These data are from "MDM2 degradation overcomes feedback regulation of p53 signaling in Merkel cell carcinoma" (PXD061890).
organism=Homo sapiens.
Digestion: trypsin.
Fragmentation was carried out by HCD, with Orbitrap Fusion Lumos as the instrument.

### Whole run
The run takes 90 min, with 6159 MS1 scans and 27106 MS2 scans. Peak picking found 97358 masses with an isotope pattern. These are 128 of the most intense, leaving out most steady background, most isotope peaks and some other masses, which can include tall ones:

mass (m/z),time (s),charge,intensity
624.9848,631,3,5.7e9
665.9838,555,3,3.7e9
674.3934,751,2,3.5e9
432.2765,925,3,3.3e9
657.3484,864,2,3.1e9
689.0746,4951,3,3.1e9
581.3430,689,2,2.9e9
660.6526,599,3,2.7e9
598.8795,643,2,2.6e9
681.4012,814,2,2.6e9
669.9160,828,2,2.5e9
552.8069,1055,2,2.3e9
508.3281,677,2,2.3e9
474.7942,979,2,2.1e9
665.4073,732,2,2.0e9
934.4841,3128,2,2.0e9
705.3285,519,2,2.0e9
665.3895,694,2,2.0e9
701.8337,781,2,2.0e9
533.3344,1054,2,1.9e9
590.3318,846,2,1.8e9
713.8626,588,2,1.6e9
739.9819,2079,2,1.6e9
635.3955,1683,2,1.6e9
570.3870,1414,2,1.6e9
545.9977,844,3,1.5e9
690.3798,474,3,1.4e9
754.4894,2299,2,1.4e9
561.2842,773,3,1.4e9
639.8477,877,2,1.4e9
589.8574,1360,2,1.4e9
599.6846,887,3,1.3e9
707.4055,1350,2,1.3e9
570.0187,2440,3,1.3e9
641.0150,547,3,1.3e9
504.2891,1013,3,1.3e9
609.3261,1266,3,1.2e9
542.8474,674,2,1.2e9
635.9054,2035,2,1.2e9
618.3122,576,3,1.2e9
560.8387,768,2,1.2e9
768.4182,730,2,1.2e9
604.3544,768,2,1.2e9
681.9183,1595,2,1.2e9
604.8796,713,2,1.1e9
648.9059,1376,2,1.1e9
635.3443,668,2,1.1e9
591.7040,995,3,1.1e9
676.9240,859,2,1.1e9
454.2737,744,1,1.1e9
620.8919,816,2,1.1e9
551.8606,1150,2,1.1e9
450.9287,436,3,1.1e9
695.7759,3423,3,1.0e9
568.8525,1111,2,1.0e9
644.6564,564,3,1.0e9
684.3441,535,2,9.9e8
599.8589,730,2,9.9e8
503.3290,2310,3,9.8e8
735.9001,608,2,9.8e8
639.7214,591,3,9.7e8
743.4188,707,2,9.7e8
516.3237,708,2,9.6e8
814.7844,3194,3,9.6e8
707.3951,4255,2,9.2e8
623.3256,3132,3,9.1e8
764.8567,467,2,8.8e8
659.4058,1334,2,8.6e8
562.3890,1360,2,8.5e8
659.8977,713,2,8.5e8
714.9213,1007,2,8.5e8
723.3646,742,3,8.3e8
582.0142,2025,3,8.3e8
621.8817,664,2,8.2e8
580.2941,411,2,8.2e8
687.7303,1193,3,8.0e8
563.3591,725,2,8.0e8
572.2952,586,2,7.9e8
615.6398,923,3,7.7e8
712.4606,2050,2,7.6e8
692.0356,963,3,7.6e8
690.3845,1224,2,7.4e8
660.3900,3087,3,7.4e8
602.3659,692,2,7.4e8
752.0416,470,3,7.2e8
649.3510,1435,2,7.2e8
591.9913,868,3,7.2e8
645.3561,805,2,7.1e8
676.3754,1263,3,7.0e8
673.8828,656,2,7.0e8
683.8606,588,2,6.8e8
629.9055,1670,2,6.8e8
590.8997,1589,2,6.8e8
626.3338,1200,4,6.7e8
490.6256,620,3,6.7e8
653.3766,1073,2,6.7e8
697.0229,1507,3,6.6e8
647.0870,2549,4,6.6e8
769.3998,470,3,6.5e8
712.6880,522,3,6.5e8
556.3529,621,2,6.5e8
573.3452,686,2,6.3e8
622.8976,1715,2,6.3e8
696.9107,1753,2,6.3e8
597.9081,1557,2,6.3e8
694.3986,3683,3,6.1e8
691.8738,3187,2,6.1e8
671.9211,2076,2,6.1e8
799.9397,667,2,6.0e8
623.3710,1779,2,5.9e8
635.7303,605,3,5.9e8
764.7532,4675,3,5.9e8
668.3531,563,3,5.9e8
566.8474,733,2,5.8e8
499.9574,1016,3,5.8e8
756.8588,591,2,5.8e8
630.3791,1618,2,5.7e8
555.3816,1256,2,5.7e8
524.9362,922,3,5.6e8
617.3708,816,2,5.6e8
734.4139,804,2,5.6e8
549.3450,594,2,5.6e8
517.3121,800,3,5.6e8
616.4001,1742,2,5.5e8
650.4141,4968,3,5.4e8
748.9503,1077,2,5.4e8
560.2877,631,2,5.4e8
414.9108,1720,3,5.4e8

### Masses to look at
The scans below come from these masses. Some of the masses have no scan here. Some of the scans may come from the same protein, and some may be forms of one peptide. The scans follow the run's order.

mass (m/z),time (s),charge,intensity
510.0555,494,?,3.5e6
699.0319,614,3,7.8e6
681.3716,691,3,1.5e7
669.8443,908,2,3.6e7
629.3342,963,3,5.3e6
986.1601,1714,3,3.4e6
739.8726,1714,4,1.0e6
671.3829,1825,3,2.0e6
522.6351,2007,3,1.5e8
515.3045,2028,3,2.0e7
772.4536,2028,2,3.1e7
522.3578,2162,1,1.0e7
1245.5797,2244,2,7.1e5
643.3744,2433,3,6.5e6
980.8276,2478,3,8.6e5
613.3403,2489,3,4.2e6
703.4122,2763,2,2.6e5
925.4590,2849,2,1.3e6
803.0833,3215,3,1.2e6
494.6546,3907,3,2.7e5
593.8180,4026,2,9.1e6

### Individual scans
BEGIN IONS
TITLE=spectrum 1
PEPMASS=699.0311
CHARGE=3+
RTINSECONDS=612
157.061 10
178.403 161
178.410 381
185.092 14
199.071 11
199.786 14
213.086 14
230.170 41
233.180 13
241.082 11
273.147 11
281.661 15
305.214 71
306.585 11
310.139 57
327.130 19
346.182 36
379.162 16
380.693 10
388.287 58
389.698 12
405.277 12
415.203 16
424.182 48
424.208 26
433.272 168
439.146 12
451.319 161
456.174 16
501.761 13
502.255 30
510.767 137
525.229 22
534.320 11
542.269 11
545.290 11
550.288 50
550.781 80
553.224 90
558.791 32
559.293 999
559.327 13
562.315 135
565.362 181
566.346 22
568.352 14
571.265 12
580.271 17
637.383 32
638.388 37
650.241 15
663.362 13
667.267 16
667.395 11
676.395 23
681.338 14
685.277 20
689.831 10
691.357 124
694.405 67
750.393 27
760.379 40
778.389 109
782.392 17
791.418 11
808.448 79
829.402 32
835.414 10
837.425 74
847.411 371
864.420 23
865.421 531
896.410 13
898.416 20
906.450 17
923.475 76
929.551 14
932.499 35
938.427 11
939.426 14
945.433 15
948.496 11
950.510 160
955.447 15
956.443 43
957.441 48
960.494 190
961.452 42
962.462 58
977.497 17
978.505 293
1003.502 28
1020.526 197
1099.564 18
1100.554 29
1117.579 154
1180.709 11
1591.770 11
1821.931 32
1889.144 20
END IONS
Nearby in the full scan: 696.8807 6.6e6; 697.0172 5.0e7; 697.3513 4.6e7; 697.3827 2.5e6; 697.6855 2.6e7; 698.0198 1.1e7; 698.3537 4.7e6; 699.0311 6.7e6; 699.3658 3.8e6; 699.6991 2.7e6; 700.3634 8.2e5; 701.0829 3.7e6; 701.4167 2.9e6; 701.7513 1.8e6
Shortlist:
1) [TMTpro]-QEESSLPPDNENK[TMTpro]: firm, 99%
Source protein: Alpha-globin transcription factor CP2 (TFCP2, Q12800)
Marked peaks:
451.319 → y1
565.362 → y2
694.405 → y3
808.448 → y4
923.475 → y5
1020.526 → y6
510.767 → y6++
1117.579 → y7
559.293 → y7++
433.272 → b1
562.315 → b2
691.357 → b3
778.389 → b4
865.421 → b5
978.505 → b6
676.395 → y3-H2O
791.418 → y4-NH3
906.450 → y5-NH3
1003.502 → y6-NH3
501.761 → y6-H2O++
502.255 → y6-NH3++
1099.564 → y7-H2O
1100.554 → y7-NH3
550.288 → y7-H2O++
550.781 → y7-NH3++
545.290 → b2-NH3
760.379 → b4-H2O
847.411 → b5-H2O
960.494 → b6-H2O
405.277 → a1
534.320 → a2
663.362 → a3
750.393 → a4
837.425 → a5
950.510 → a6
185.092 → int PD-CO
213.086 → int PD
310.139 → int PPD
327.130 → int PDN
424.182 → int PPDN
456.174 → int PDNE
553.224 → int PPDNE
667.267 → int PPDNEN
305.214 → whole tag

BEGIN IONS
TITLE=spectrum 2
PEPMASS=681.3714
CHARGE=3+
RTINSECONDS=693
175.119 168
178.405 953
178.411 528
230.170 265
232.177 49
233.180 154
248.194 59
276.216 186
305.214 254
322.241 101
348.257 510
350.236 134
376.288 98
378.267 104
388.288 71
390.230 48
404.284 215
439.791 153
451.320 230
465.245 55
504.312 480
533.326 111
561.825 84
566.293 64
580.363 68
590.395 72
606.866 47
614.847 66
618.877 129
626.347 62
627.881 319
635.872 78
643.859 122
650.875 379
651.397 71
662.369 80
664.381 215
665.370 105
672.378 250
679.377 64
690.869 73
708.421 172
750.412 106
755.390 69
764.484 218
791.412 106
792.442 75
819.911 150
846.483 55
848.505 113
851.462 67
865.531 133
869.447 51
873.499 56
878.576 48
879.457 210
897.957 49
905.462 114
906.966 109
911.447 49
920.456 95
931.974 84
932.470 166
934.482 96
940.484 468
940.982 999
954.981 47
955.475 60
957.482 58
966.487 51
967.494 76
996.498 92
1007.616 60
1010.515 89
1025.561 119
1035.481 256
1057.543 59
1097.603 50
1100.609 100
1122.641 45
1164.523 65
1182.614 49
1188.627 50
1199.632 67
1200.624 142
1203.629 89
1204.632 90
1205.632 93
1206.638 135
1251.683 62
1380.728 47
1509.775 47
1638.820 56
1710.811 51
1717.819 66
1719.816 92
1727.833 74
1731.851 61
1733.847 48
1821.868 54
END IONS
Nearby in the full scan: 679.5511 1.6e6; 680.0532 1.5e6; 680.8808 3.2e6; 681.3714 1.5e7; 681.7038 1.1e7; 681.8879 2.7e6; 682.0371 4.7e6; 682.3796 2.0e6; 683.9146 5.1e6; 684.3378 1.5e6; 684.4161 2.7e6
Shortlist:
1) [TMTpro]-VEEEEDESALK[TMTpro]R: firm, 99%
Source protein: DNA replication licensing factor MCM6 (MCM6, Q14566)
Marked peaks:
175.119 → y1
878.576 → y5
439.791 → y5++
1007.616 → y6
504.312 → y6++
1122.641 → y7
561.825 → y7++
1251.683 → y8
626.347 → y8++
1380.728 → y9
690.869 → y9++
1509.775 → y10
755.390 → y10++
1638.820 → y11
819.911 → y11++
404.284 → b1
533.326 → b2
662.369 → b3
791.412 → b4
920.456 → b5
1035.481 → b6
1164.523 → b7
590.395 → y2-NH3
376.288 → a1
305.214 → whole tag

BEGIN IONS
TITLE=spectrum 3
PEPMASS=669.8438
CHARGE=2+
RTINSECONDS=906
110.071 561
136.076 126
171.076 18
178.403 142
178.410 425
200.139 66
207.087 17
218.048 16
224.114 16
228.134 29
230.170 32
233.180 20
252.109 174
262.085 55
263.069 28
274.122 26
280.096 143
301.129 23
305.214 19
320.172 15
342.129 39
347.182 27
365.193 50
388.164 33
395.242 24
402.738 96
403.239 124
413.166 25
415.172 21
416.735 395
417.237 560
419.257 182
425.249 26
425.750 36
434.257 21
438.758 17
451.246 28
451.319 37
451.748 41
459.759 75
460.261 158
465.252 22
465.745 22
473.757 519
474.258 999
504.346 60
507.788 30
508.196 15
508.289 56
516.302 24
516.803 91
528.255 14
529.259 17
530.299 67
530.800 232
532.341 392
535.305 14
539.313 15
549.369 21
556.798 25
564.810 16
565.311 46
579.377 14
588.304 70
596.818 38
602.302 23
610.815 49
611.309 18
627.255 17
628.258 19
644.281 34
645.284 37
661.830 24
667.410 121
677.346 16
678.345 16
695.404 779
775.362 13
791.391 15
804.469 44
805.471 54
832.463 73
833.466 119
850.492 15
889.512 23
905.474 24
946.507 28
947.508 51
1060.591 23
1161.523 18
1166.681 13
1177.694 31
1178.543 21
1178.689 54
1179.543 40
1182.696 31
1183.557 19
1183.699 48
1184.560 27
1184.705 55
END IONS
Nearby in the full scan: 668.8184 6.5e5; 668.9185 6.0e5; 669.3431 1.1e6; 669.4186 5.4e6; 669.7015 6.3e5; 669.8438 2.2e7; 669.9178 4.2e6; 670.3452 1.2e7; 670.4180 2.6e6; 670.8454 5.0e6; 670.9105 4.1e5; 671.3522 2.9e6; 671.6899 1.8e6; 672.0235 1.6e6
Shortlist:
1) [TMTpro]-NLYHNLC[Carbamidomethyl]T: good, 95%
Source protein: DNA replication licensing factor MCM6 (MCM6, Q14566)
Marked peaks:
280.096 → y2
644.281 → y5
419.257 → b1
532.341 → b2
695.404 → b3
832.463 → b4
416.735 → b4++
946.507 → b5
473.757 → b5++
530.299 → b6++
262.085 → y2-H2O
627.255 → y5-NH3
504.346 → a2
667.410 → a3
804.469 → a4
200.139 → int NL-CO
224.114 → int HN-CO
228.134 → int NL
252.109 → int HN
274.122 → int LC[Carbamidomethyl]
301.129 → int YH
365.193 → int HNL
388.164 → int NLC[Carbamidomethyl]
415.172 → int YHN
528.255 → int LYHN
110.071 → imm H
136.076 → imm Y
305.214 → whole tag

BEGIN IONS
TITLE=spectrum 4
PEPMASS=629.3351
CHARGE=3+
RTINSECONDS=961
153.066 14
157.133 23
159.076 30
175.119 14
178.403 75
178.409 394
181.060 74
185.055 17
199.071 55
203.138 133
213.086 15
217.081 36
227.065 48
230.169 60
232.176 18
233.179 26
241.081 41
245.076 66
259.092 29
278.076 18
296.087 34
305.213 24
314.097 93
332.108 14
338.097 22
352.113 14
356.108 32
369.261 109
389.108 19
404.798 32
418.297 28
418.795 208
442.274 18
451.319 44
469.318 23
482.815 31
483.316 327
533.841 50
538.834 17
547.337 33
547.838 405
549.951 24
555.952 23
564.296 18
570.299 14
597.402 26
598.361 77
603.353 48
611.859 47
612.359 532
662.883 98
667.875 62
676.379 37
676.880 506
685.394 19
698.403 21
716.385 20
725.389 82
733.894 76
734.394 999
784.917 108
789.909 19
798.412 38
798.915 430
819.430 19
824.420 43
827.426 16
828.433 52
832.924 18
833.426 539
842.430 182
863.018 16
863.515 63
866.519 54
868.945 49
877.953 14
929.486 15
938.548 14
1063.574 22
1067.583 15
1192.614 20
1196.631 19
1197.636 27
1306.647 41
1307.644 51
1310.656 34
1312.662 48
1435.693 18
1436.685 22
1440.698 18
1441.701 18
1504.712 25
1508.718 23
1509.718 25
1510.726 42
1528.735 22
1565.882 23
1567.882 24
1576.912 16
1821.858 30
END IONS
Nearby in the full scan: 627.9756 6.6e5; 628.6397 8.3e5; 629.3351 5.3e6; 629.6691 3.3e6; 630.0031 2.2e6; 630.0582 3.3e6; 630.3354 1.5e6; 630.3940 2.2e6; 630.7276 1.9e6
Shortlist:
1) [TMTpro]-K[TMTpro]VEEEEDESAL: firm, 99%
Source protein: DNA replication licensing factor MCM6 (MCM6, Q14566)
Marked peaks:
203.138 → y2
369.261 → b1++
418.795 → b2++
483.316 → b3++
547.838 → b4++
612.359 → b5++
676.880 → b6++
734.394 → b7++
798.915 → b8++
842.430 → b9++
877.953 → b10++
538.834 → b4-H2O++
603.353 → b5-H2O++
667.875 → b6-H2O++
725.389 → b7-H2O++
789.909 → b8-H2O++
833.426 → b9-H2O++
868.945 → b10-H2O++
159.076 → int SA
199.071 → int ES-H2O
217.081 → int ES
227.065 → int ED-H2O
241.081 → int EE-H2O
245.076 → int ED
259.092 → int EE
314.097 → int DES-H2O
332.108 → int DES
305.213 → whole tag

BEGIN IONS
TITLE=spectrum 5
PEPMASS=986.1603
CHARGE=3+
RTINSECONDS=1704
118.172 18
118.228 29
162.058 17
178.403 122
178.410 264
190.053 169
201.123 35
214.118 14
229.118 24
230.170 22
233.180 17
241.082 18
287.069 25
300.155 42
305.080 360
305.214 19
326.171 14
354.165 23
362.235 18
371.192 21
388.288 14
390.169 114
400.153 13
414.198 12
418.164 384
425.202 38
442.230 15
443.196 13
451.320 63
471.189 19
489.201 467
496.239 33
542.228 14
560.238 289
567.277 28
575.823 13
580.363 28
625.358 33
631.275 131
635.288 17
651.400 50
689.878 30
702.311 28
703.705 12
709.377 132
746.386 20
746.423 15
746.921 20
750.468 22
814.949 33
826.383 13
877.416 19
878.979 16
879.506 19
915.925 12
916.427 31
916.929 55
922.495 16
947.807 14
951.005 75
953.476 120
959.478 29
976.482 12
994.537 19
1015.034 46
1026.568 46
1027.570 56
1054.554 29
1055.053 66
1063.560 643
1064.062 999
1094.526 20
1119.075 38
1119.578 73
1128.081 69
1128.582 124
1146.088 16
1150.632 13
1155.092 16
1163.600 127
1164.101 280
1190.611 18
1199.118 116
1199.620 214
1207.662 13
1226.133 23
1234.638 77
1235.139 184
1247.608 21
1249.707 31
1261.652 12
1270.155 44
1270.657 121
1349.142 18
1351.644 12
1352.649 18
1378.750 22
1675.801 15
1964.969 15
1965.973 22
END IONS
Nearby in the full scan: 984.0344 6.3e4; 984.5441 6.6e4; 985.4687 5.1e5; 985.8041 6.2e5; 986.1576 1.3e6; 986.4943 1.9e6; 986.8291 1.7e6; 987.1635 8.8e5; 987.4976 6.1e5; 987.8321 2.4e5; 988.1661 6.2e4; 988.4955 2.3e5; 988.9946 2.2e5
Shortlist:
1) [Acetyl]-M[Oxidation]DLAAAAEPGAGSQHLEVRDEVAEK[TMTpro]: firm, 99%
Source protein: DNA replication licensing factor MCM6 (MCM6, Q14566)
Marked peaks:
451.320 → y1
580.363 → y2
651.400 → y3
750.468 → y4
879.506 → y5
994.537 → y6
1150.632 → y7
575.823 → y7++
1249.707 → y8
625.358 → y8++
1378.750 → y9
689.878 → y9++
746.423 → y10++
814.949 → y11++
878.979 → y12++
922.495 → y13++
951.005 → y14++
1015.034 → y16++
1063.560 → y17++
1128.081 → y18++
1163.600 → y19++
1199.118 → y20++
1234.638 → y21++
1270.155 → y22++
190.053 → b1
305.080 → b2
418.164 → b3
489.201 → b4
560.238 → b5
631.275 → b6
702.311 → b7
1054.554 → y17-H2O++
1055.053 → y17-NH3++
1119.075 → y18-H2O++
1119.578 → y18-NH3++
1155.092 → y19-NH3++
1190.611 → y20-NH3++
1226.133 → y21-NH3++
1261.652 → y22-NH3++
241.082 → b2-CH4SO
287.069 → b2-H2O
354.165 → b3-CH4SO
400.153 → b3-H2O
425.202 → b4-CH4SO
471.189 → b4-H2O
496.239 → b5-CH4SO
542.228 → b5-H2O
567.277 → b6-CH4SO
162.058 → a1
390.169 → a3
201.123 → int DL-CO
214.118 → int AAA
229.118 → int DL
300.155 → int DLA
371.192 → int DLAA
305.214 → whole tag
746.921 → y10++ M+1
1064.062 → y17++ M+1
1128.582 → y18++ M+1
1164.101 → y19++ M+1
1199.620 → y20++ M+1
1235.139 → y21++ M+1
1270.657 → y22++ M+1

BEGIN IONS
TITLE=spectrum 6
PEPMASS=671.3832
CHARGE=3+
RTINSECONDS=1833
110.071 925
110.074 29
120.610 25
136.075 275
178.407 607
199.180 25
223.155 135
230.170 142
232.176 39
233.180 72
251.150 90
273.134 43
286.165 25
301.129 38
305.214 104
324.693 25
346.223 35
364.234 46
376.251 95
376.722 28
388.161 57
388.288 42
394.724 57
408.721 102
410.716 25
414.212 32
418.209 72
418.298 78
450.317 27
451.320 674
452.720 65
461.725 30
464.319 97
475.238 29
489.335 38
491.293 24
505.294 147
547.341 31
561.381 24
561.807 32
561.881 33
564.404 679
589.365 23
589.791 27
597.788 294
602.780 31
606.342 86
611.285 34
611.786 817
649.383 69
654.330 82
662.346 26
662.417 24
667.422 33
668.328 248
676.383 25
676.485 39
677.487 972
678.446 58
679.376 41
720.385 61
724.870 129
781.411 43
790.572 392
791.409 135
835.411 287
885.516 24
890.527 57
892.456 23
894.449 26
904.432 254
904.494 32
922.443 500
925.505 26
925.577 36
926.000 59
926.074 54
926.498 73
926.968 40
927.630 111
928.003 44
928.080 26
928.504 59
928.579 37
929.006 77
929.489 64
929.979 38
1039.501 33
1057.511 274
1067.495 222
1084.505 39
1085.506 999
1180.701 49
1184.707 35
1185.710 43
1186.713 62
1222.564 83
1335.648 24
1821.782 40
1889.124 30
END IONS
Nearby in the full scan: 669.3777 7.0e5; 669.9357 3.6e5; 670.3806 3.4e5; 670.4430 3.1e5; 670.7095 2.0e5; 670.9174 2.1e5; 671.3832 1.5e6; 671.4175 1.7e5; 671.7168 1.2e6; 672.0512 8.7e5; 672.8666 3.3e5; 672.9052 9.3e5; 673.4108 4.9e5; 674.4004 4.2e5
Shortlist:
1) [TMTpro]-AETNDSYHIILK[TMTpro]: firm, 99%
Source protein: Alpha-globin transcription factor CP2 (TFCP2, Q12800)
Marked peaks:
451.320 → y1
564.404 → y2
677.487 → y3
790.572 → y4
927.630 → y5
464.319 → y5++
589.365 → y7++
376.251 → b1
505.294 → b2
606.342 → b3
720.385 → b4
835.411 → b5
922.443 → b6
1085.506 → b7
1222.564 → b8
611.786 → b8++
1335.648 → b9
668.328 → b9++
724.870 → b10++
781.411 → b11++
904.432 → b6-H2O
1067.495 → b7-H2O
602.780 → b8-H2O++
894.449 → a6
1057.511 → a7
223.155 → int HI-CO
251.150 → int HI
273.134 → int YH-CO
301.129 → int YH
364.234 → int HII
388.161 → int SYH
414.212 → int YHI
110.071 → imm H
136.075 → imm Y
305.214 → whole tag

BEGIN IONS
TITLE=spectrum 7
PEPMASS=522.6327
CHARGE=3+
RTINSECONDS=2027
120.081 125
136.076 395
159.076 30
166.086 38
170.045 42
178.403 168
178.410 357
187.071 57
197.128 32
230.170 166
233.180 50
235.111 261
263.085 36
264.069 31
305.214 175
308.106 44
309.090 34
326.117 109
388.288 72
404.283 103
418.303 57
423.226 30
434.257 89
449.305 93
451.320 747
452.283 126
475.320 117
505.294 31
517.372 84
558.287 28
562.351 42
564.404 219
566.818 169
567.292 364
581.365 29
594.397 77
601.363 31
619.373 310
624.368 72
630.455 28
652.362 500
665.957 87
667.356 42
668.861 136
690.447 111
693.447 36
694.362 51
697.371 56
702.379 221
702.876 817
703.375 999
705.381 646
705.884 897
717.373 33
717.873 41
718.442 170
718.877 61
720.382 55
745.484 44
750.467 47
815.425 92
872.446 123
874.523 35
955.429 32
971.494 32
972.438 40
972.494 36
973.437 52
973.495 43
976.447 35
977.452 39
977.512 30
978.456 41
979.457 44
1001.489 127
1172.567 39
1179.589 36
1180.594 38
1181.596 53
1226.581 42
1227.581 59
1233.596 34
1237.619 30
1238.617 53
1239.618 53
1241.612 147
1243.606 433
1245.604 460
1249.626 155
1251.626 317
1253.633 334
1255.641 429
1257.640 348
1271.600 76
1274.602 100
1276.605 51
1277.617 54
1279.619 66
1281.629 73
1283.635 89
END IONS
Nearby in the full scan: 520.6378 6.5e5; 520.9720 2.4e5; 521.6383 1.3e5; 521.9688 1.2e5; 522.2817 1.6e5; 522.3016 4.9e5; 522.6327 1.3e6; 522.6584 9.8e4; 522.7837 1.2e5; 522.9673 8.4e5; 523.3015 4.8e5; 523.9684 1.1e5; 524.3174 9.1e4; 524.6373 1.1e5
Shortlist:
1) [TMTpro]-FAEYGEIK[TMTpro] selected as M+1: tentative, 45%
Source protein: RNA-binding protein 8A (RBM8A, Q9Y5S9), if the peptide is right
Marked peaks:
451.320 → y1
564.404 → y2
693.447 → y3
750.467 → y4
452.283 → b1
652.362 → b3
815.425 → b4
872.446 → b5
1001.489 → b6
624.368 → a3
973.495 → a6
120.081 → imm F
136.076 → imm Y
305.214 → whole tag

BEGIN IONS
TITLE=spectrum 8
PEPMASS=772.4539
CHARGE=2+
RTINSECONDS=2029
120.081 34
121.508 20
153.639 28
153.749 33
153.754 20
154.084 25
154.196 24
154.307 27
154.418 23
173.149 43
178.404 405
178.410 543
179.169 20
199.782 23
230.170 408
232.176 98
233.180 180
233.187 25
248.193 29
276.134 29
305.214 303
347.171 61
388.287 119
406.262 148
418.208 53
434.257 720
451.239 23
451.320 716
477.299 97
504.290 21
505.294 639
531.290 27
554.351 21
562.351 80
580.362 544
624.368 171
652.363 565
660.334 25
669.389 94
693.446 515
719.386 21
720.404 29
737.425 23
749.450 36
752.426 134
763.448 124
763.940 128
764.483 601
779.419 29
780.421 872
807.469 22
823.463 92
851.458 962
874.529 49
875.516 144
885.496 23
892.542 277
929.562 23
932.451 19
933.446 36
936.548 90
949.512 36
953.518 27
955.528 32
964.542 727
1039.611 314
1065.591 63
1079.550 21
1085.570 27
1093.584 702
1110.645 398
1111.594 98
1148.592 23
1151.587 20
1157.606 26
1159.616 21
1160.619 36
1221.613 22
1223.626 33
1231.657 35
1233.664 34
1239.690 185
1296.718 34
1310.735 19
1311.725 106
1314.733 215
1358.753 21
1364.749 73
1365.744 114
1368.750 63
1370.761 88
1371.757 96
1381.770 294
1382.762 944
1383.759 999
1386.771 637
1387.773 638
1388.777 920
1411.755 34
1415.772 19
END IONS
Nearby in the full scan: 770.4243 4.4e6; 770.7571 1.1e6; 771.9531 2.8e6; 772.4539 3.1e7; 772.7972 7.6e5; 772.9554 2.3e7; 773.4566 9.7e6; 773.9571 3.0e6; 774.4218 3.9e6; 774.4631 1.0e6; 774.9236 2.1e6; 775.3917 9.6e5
Shortlist:
1) [TMTpro]-EAFQALEK[TMTpro]: firm, 99%
Source protein: Twinfilin-1 (TWF1, Q12792)
Marked peaks:
451.320 → y1
580.362 → y2
693.446 → y3
764.483 → y4
892.542 → y5
1039.611 → y6
1110.645 → y7
434.257 → b1
505.294 → b2
652.363 → b3
780.421 → b4
851.458 → b5
964.542 → b6
1093.584 → b7
562.351 → y2-H2O
874.529 → y5-H2O
875.516 → y5-NH3
406.262 → a1
477.299 → a2
624.368 → a3
752.426 → a4
823.463 → a5
936.548 → a6
1065.591 → a7
763.448 → p-H2O++
763.940 → p-NH3++
276.134 → int FQ
347.171 → int AFQ
418.208 → int AFQA
120.081 → imm F
305.214 → whole tag

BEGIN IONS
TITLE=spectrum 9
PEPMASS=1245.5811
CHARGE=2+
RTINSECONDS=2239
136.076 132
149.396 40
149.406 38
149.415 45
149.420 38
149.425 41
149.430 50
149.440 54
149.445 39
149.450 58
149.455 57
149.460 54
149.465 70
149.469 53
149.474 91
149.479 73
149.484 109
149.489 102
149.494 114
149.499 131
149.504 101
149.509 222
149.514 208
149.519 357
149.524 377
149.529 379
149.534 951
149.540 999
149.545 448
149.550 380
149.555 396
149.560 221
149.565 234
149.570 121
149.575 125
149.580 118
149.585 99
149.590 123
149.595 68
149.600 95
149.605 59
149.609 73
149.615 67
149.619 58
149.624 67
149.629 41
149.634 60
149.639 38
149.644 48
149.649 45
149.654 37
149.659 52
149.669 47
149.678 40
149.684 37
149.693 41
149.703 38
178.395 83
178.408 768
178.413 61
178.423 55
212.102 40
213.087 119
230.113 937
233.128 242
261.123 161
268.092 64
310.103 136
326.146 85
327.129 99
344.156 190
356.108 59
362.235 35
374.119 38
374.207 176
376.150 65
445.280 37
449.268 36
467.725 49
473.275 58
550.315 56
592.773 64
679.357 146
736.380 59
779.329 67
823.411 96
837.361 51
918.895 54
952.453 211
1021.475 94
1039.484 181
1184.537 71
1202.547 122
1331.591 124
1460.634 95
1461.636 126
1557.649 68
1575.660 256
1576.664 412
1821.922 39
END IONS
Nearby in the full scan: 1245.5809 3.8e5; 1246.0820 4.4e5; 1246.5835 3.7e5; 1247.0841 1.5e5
Shortlist:
1) [TMTpro]-GSTEGSESYEEDPYLVVNPN: firm, 99%
Source protein: DNA replication licensing factor MCM6 (MCM6, Q14566)
Marked peaks:
230.113 → y2
344.156 → y3
362.235 → b1
449.268 → b2
550.315 → b3
679.357 → b4
736.380 → b5
823.411 → b6
952.453 → b7
1039.484 → b8
1202.547 → b9
1331.591 → b10
1460.634 → b11
1575.660 → b12
212.102 → y2-H2O
213.087 → y2-NH3
326.146 → y3-H2O
327.129 → y3-NH3
1021.475 → b8-H2O
1184.537 → b9-H2O
1557.649 → b12-H2O
356.108 → int EED-H2O
374.119 → int EED
374.207 → int PYL
376.150 → int DPY
473.275 → int PYLV
136.076 → imm Y
1461.636 → b11 M+1
1576.664 → b12 M+1

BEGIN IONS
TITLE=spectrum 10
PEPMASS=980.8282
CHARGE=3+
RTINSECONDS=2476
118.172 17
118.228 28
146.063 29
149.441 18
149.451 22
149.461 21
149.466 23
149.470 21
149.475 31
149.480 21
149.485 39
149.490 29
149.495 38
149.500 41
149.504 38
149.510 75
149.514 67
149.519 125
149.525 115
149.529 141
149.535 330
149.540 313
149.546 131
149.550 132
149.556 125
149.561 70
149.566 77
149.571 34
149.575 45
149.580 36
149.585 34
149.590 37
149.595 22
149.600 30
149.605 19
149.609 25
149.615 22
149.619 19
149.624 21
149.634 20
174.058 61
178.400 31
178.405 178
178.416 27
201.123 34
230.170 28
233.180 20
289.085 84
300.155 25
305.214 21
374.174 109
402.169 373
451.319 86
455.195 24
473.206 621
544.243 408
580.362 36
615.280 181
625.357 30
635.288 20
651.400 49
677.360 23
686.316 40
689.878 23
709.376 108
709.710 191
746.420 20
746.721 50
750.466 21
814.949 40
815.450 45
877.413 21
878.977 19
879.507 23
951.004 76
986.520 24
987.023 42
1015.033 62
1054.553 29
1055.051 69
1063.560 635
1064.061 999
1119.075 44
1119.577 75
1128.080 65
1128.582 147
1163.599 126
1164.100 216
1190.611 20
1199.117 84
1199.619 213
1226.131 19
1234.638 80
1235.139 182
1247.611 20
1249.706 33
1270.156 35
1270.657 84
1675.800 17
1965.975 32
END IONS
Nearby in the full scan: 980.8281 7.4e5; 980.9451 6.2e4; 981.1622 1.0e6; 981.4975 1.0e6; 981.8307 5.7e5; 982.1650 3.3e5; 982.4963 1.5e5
Relative to scan 5, the neutral mass is about 16.00 Da lighter. The peaks in common include that scan's y14++, y16++, y17++, y18++, y19++, y20++, y21++ and y22++. Moved by the same mass: scan 5's b1 to 174.058, b2 to 289.085, b3 to 402.169, b4 to 473.206, b5 to 544.243.
Shortlist:
1) [Acetyl]-MDLAAAAEPGAGSQHLEVRDEVAEK[TMTpro]: firm, 99%
Source protein: DNA replication licensing factor MCM6 (MCM6, Q14566)
Marked peaks:
451.319 → y1
580.362 → y2
651.400 → y3
750.466 → y4
879.507 → y5
1249.706 → y8
625.357 → y8++
689.878 → y9++
746.420 → y10++
814.949 → y11++
878.977 → y12++
951.004 → y14++
986.520 → y15++
1015.033 → y16++
1063.560 → y17++
1128.080 → y18++
1163.599 → y19++
1199.117 → y20++
1234.638 → y21++
1270.156 → y22++
174.058 → b1
289.085 → b2
402.169 → b3
473.206 → b4
544.243 → b5
615.280 → b6
686.316 → b7
1054.553 → y17-H2O++
1055.051 → y17-NH3++
1119.075 → y18-H2O++
1119.577 → y18-NH3++
1190.611 → y20-NH3++
1226.131 → y21-NH3++
455.195 → b4-H2O
146.063 → a1
374.174 → a3
300.155 → int DLA
305.214 → whole tag
815.450 → y11++ M+1
987.023 → y15++ M+1
1064.061 → y17++ M+1
1128.582 → y18++ M+1
1164.100 → y19++ M+1
1199.619 → y20++ M+1
1235.139 → y21++ M+1
1270.657 → y22++ M+1

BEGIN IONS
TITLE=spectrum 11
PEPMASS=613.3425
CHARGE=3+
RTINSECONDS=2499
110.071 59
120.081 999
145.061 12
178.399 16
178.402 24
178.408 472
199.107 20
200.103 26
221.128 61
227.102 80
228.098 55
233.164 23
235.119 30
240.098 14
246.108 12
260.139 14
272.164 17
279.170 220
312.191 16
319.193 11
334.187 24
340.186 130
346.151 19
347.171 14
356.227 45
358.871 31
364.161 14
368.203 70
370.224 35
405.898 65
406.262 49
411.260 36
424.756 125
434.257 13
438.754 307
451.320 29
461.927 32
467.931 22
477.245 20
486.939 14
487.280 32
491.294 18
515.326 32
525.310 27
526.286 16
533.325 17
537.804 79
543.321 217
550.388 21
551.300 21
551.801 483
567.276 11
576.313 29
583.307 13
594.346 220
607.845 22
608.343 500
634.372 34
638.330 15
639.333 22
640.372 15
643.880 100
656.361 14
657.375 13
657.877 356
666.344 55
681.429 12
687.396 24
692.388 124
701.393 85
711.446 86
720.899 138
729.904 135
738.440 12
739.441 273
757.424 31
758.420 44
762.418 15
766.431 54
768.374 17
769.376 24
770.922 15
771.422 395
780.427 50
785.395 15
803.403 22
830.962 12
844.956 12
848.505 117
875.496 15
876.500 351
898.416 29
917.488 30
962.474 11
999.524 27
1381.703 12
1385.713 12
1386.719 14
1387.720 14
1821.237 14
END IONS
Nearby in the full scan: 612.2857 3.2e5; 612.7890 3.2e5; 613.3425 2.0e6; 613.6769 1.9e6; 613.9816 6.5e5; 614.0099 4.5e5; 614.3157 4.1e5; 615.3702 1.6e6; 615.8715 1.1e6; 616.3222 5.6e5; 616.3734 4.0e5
Shortlist:
1) [TMTpro]-THPVHPELVSGTFL: firm, 99%
Source protein: DNA replication licensing factor MCM6 (MCM6, Q14566)
Marked peaks:
279.170 → y2
406.262 → b1
543.321 → b2
272.164 → b2++
640.372 → b3
739.441 → b4
370.224 → b4++
876.500 → b5
438.754 → b5++
487.280 → b6++
551.801 → b7++
608.343 → b8++
657.877 → b9++
701.393 → b10++
729.904 → b11++
780.427 → b12++
525.310 → b2-H2O
692.388 → b10-H2O++
720.899 → b11-H2O++
771.422 → b12-H2O++
844.956 → b13-H2O++
515.326 → a2
711.446 → a4
848.505 → a5
145.061 → int SG
199.107 → int PE-CO
227.102 → int PE
228.098 → int SGT-H2O
235.119 → int HP
246.108 → int SGT
334.187 → int HPV
340.186 → int PEL
346.151 → int HPE-H2O
364.161 → int HPE
477.245 → int HPEL
526.286 → int PELVS
583.307 → int PELVSG
110.071 → imm H
120.081 → imm F

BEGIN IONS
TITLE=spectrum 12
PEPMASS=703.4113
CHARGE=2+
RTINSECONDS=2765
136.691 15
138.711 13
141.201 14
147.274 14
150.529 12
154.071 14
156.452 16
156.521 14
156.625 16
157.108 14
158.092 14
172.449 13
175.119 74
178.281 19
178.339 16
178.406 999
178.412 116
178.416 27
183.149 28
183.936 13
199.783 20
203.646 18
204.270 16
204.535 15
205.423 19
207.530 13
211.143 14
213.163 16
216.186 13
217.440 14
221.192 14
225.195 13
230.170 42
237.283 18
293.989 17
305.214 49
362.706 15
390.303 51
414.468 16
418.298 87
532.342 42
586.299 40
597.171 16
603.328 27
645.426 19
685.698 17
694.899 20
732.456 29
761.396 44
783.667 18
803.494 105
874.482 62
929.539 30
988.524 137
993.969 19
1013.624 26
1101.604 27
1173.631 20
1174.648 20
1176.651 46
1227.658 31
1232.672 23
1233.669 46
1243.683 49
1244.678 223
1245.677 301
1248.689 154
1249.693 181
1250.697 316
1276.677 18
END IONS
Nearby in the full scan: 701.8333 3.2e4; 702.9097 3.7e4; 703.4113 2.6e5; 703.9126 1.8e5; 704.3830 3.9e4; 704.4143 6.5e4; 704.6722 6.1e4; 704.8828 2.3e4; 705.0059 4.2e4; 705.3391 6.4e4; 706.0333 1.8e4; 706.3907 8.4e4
Shortlist:
1) [TMTpro]-INLSAPIMSR: firm, 99%
Source protein: DNA replication licensing factor MCM6 (MCM6, Q14566)
Marked peaks:
175.119 → y1
603.328 → y5
761.396 → y7
874.482 → y8
988.524 → y9
418.298 → b1
532.342 → b2
645.426 → b3
732.456 → b4
803.494 → b5
1013.624 → b7
157.108 → y1-H2O
158.092 → y1-NH3
586.299 → y5-NH3
390.303 → a1
694.899 → p-NH3++
305.214 → whole tag

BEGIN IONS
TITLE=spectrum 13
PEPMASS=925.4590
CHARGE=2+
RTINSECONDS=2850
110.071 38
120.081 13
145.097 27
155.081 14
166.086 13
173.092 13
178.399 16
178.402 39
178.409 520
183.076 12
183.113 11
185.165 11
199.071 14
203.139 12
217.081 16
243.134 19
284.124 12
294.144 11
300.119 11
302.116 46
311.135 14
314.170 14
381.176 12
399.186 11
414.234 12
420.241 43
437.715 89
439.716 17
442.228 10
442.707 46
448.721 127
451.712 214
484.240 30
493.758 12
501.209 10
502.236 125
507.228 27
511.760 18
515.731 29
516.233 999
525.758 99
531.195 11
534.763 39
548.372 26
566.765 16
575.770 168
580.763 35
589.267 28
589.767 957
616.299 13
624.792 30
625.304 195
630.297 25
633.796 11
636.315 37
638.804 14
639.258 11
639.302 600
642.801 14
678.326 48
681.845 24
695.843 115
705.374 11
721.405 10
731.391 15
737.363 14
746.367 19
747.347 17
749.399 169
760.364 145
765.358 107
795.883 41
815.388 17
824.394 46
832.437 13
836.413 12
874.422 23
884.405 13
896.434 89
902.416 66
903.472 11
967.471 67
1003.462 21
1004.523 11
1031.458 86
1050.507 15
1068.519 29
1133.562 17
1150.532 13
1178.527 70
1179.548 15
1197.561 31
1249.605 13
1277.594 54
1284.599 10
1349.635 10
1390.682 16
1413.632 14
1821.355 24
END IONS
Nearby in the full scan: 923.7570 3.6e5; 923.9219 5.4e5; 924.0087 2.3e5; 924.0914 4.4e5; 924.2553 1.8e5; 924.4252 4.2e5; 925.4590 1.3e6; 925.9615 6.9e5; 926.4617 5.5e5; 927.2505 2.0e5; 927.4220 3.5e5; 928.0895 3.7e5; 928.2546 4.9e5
Shortlist:
1) [TMTpro]-DEESHEFVIEAGAL: firm, 99%
Source protein: DNA replication licensing factor MCM6 (MCM6, Q14566)
Marked peaks:
203.139 → y2
420.241 → b1
678.326 → b3
765.358 → b4
902.416 → b5
1031.458 → b6
1178.527 → b7
589.767 → b7++
1277.594 → b8
639.302 → b8++
1390.682 → b9
695.843 → b9++
760.364 → b10++
795.883 → b11++
824.394 → b12++
442.228 → y5-H2O
747.347 → b4-H2O
884.405 → b5-H2O
580.763 → b7-H2O++
630.297 → b8-H2O++
815.388 → b12-H2O++
737.363 → a4
874.422 → a5
1003.462 → a6
1150.532 → a7
1249.605 → a8
314.170 → int IEA
501.209 → int SHEF
110.071 → imm H
120.081 → imm F

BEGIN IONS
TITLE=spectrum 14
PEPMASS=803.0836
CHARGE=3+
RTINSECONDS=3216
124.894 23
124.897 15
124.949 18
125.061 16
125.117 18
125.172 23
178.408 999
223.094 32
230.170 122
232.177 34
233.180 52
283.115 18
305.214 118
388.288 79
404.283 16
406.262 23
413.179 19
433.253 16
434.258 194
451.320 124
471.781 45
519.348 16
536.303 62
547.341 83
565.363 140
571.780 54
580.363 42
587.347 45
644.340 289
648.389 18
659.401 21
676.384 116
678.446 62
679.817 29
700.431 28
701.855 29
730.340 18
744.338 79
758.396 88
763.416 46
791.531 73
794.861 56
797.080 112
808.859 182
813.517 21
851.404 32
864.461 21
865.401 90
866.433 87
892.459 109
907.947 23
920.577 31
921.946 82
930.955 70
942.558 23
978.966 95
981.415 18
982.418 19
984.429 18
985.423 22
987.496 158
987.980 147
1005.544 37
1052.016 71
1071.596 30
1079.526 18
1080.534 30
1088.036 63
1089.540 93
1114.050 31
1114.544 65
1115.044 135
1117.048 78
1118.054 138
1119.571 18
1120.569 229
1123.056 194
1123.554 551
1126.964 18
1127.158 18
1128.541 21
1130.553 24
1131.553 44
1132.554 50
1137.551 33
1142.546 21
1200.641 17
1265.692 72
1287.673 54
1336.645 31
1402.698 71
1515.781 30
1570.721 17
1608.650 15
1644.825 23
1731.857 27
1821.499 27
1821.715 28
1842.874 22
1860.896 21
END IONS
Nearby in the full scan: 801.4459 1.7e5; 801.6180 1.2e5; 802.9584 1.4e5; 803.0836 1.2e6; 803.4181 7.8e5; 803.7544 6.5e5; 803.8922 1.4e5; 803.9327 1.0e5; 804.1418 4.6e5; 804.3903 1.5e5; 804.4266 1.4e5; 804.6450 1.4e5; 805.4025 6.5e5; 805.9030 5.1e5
Shortlist:
1) [TMTpro]-EIESEIDSEEELINK[TMTpro] with a sodium ion in place of a proton (+21.982 Da) (unlocalised): good, 90%
Source protein: DNA replication licensing factor MCM6 (MCM6, Q14566)
Marked peaks:
451.320 → y1
565.363 → y2
678.446 → y3
791.531 → y4
942.558 → y5
471.781 → y5++
1071.596 → y6
536.303 → y6++
1200.641 → y7
1287.673 → y8
644.340 → y8++
1402.698 → y9
701.855 → y9++
1515.781 → y10
758.396 → y10++
1644.825 → y11
1731.857 → y12
866.433 → y12++
1860.896 → y13
930.955 → y13++
987.496 → y14++
434.258 → b1
547.341 → b2
676.384 → b3
763.416 → b4
892.459 → b5
1005.544 → b6
1120.569 → b7
1336.645 → b9
1842.874 → b13
921.946 → y13-H2O++
406.262 → a1
519.348 → a2
648.389 → a3
864.461 → a5
797.080 → p-H2O+++
305.214 → whole tag

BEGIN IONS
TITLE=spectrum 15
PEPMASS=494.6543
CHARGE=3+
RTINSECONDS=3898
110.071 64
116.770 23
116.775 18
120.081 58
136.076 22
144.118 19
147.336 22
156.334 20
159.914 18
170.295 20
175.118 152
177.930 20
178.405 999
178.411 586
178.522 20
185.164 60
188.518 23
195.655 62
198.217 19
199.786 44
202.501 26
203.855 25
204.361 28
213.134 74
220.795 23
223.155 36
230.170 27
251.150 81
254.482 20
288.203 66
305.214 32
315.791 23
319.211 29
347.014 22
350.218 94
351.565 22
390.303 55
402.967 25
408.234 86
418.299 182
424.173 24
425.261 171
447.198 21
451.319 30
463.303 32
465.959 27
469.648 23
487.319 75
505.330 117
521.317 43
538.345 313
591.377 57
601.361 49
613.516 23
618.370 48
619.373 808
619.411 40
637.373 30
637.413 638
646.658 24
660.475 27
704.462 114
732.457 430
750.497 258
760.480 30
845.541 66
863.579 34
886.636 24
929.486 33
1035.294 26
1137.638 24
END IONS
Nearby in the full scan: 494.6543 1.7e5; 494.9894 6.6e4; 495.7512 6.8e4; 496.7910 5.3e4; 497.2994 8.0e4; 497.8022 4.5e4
Shortlist:
1) [TMTpro]-ISNLIVLHLR: firm, 99%
Source protein: DNA replication licensing factor MCM6 (MCM6, Q14566)
Marked peaks:
175.118 → y1
288.203 → y2
425.261 → y3
213.134 → y3++
538.345 → y4
637.413 → y5
319.211 → y5++
750.497 → y6
863.579 → y7
418.299 → b1
505.330 → b2
619.373 → b3
732.457 → b4
845.541 → b5
408.234 → y3-NH3
521.317 → y4-NH3
487.319 → b2-H2O
601.361 → b3-H2O
390.303 → a1
591.377 → a3
704.462 → a4
223.155 → int LH-CO
251.150 → int LH
350.218 → int VLH
463.303 → int IVLH
110.071 → imm H
305.214 → whole tag

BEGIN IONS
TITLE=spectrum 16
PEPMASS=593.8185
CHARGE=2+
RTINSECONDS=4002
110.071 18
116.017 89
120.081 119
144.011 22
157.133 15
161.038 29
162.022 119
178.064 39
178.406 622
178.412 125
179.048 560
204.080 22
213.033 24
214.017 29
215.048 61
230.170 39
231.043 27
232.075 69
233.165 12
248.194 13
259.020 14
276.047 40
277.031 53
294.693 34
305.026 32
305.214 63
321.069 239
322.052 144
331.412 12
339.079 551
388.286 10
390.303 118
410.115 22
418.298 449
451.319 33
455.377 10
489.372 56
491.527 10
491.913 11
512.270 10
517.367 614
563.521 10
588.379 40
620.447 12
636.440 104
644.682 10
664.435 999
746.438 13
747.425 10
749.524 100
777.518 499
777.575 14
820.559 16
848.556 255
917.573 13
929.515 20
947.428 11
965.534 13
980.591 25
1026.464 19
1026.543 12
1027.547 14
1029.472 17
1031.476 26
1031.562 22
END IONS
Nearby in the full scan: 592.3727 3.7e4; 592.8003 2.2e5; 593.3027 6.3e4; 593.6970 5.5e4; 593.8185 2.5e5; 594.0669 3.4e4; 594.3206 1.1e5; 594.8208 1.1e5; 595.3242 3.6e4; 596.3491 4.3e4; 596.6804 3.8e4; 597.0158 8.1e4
Shortlist:
1) [TMTpro]-LVFLAC[Carbamidomethyl]C[Carbamidomethyl]: firm, 99%
Source protein: DNA replication licensing factor MCM6 (MCM6, Q14566)
Marked peaks:
179.048 → y1
339.079 → y2
410.115 → y3
418.298 → b1
517.367 → b2
664.435 → b3
777.518 → b4
848.556 → b5
161.038 → y1-H2O
321.069 → y2-H2O
390.303 → a1
489.372 → a2
636.440 → a3
749.524 → a4
820.559 → a5
204.080 → int AC[Carbamidomethyl]-CO
232.075 → int AC[Carbamidomethyl]
120.081 → imm F
305.214 → whole tag

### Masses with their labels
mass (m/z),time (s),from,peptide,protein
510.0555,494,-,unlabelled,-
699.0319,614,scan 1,[TMTpro]-QEESSLPPDNENK[TMTpro],TFCP2
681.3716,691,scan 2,[TMTpro]-VEEEEDESALK[TMTpro]R,MCM6
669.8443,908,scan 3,[TMTpro]-NLYHNLC[Carbamidomethyl]T,MCM6
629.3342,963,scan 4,[TMTpro]-K[TMTpro]VEEEEDESAL,MCM6
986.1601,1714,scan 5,[Acetyl]-M[Oxidation]DLAAAAEPGAGSQHLEVRDEVAEK[TMTpro],MCM6
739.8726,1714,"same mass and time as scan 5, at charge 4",[Acetyl]-M[Oxidation]DLAAAAEPGAGSQHLEVRDEVAEK[TMTpro],MCM6
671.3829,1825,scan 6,[TMTpro]-AETNDSYHIILK[TMTpro],TFCP2
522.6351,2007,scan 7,[TMTpro]-FAEYGEIK[TMTpro] selected as M+1 (only a guess),"RBM8A, if the peptide is right"
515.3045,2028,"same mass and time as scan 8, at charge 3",[TMTpro]-EAFQALEK[TMTpro],TWF1
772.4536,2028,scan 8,[TMTpro]-EAFQALEK[TMTpro],TWF1
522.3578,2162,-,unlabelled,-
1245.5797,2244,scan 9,[TMTpro]-GSTEGSESYEEDPYLVVNPN,MCM6
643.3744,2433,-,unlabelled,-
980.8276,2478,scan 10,[Acetyl]-MDLAAAAEPGAGSQHLEVRDEVAEK[TMTpro],MCM6
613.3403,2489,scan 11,[TMTpro]-THPVHPELVSGTFL,MCM6
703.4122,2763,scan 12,[TMTpro]-INLSAPIMSR,MCM6
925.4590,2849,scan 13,[TMTpro]-DEESHEFVIEAGAL,MCM6
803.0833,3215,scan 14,"[TMTpro]-EIESEIDSEEELINK[TMTpro] plus a sodium ion in place of a proton (+21.982 Da), site not determined",MCM6
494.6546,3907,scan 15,[TMTpro]-ISNLIVLHLR,MCM6
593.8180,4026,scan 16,[TMTpro]-LVFLAC[Carbamidomethyl]C[Carbamidomethyl],MCM6

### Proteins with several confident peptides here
- Scans 1 and 6: 2 peptides of Alpha-globin transcription factor CP2 (TFCP2, Q12800). These scans cover residues 51-63 and 491-502 of its 502 residues.
- Scans 2, 3, 4, 5, 9, 10, 11, 12, 13, 14, 15 and 16: 11 peptides of DNA replication licensing factor MCM6 (MCM6, Q14566). These scans cover residues 1-25, 144-157, 296-302, 345-352, 436-449, 520-529, 723-745, 755-769 and 797-816 of its 821 residues.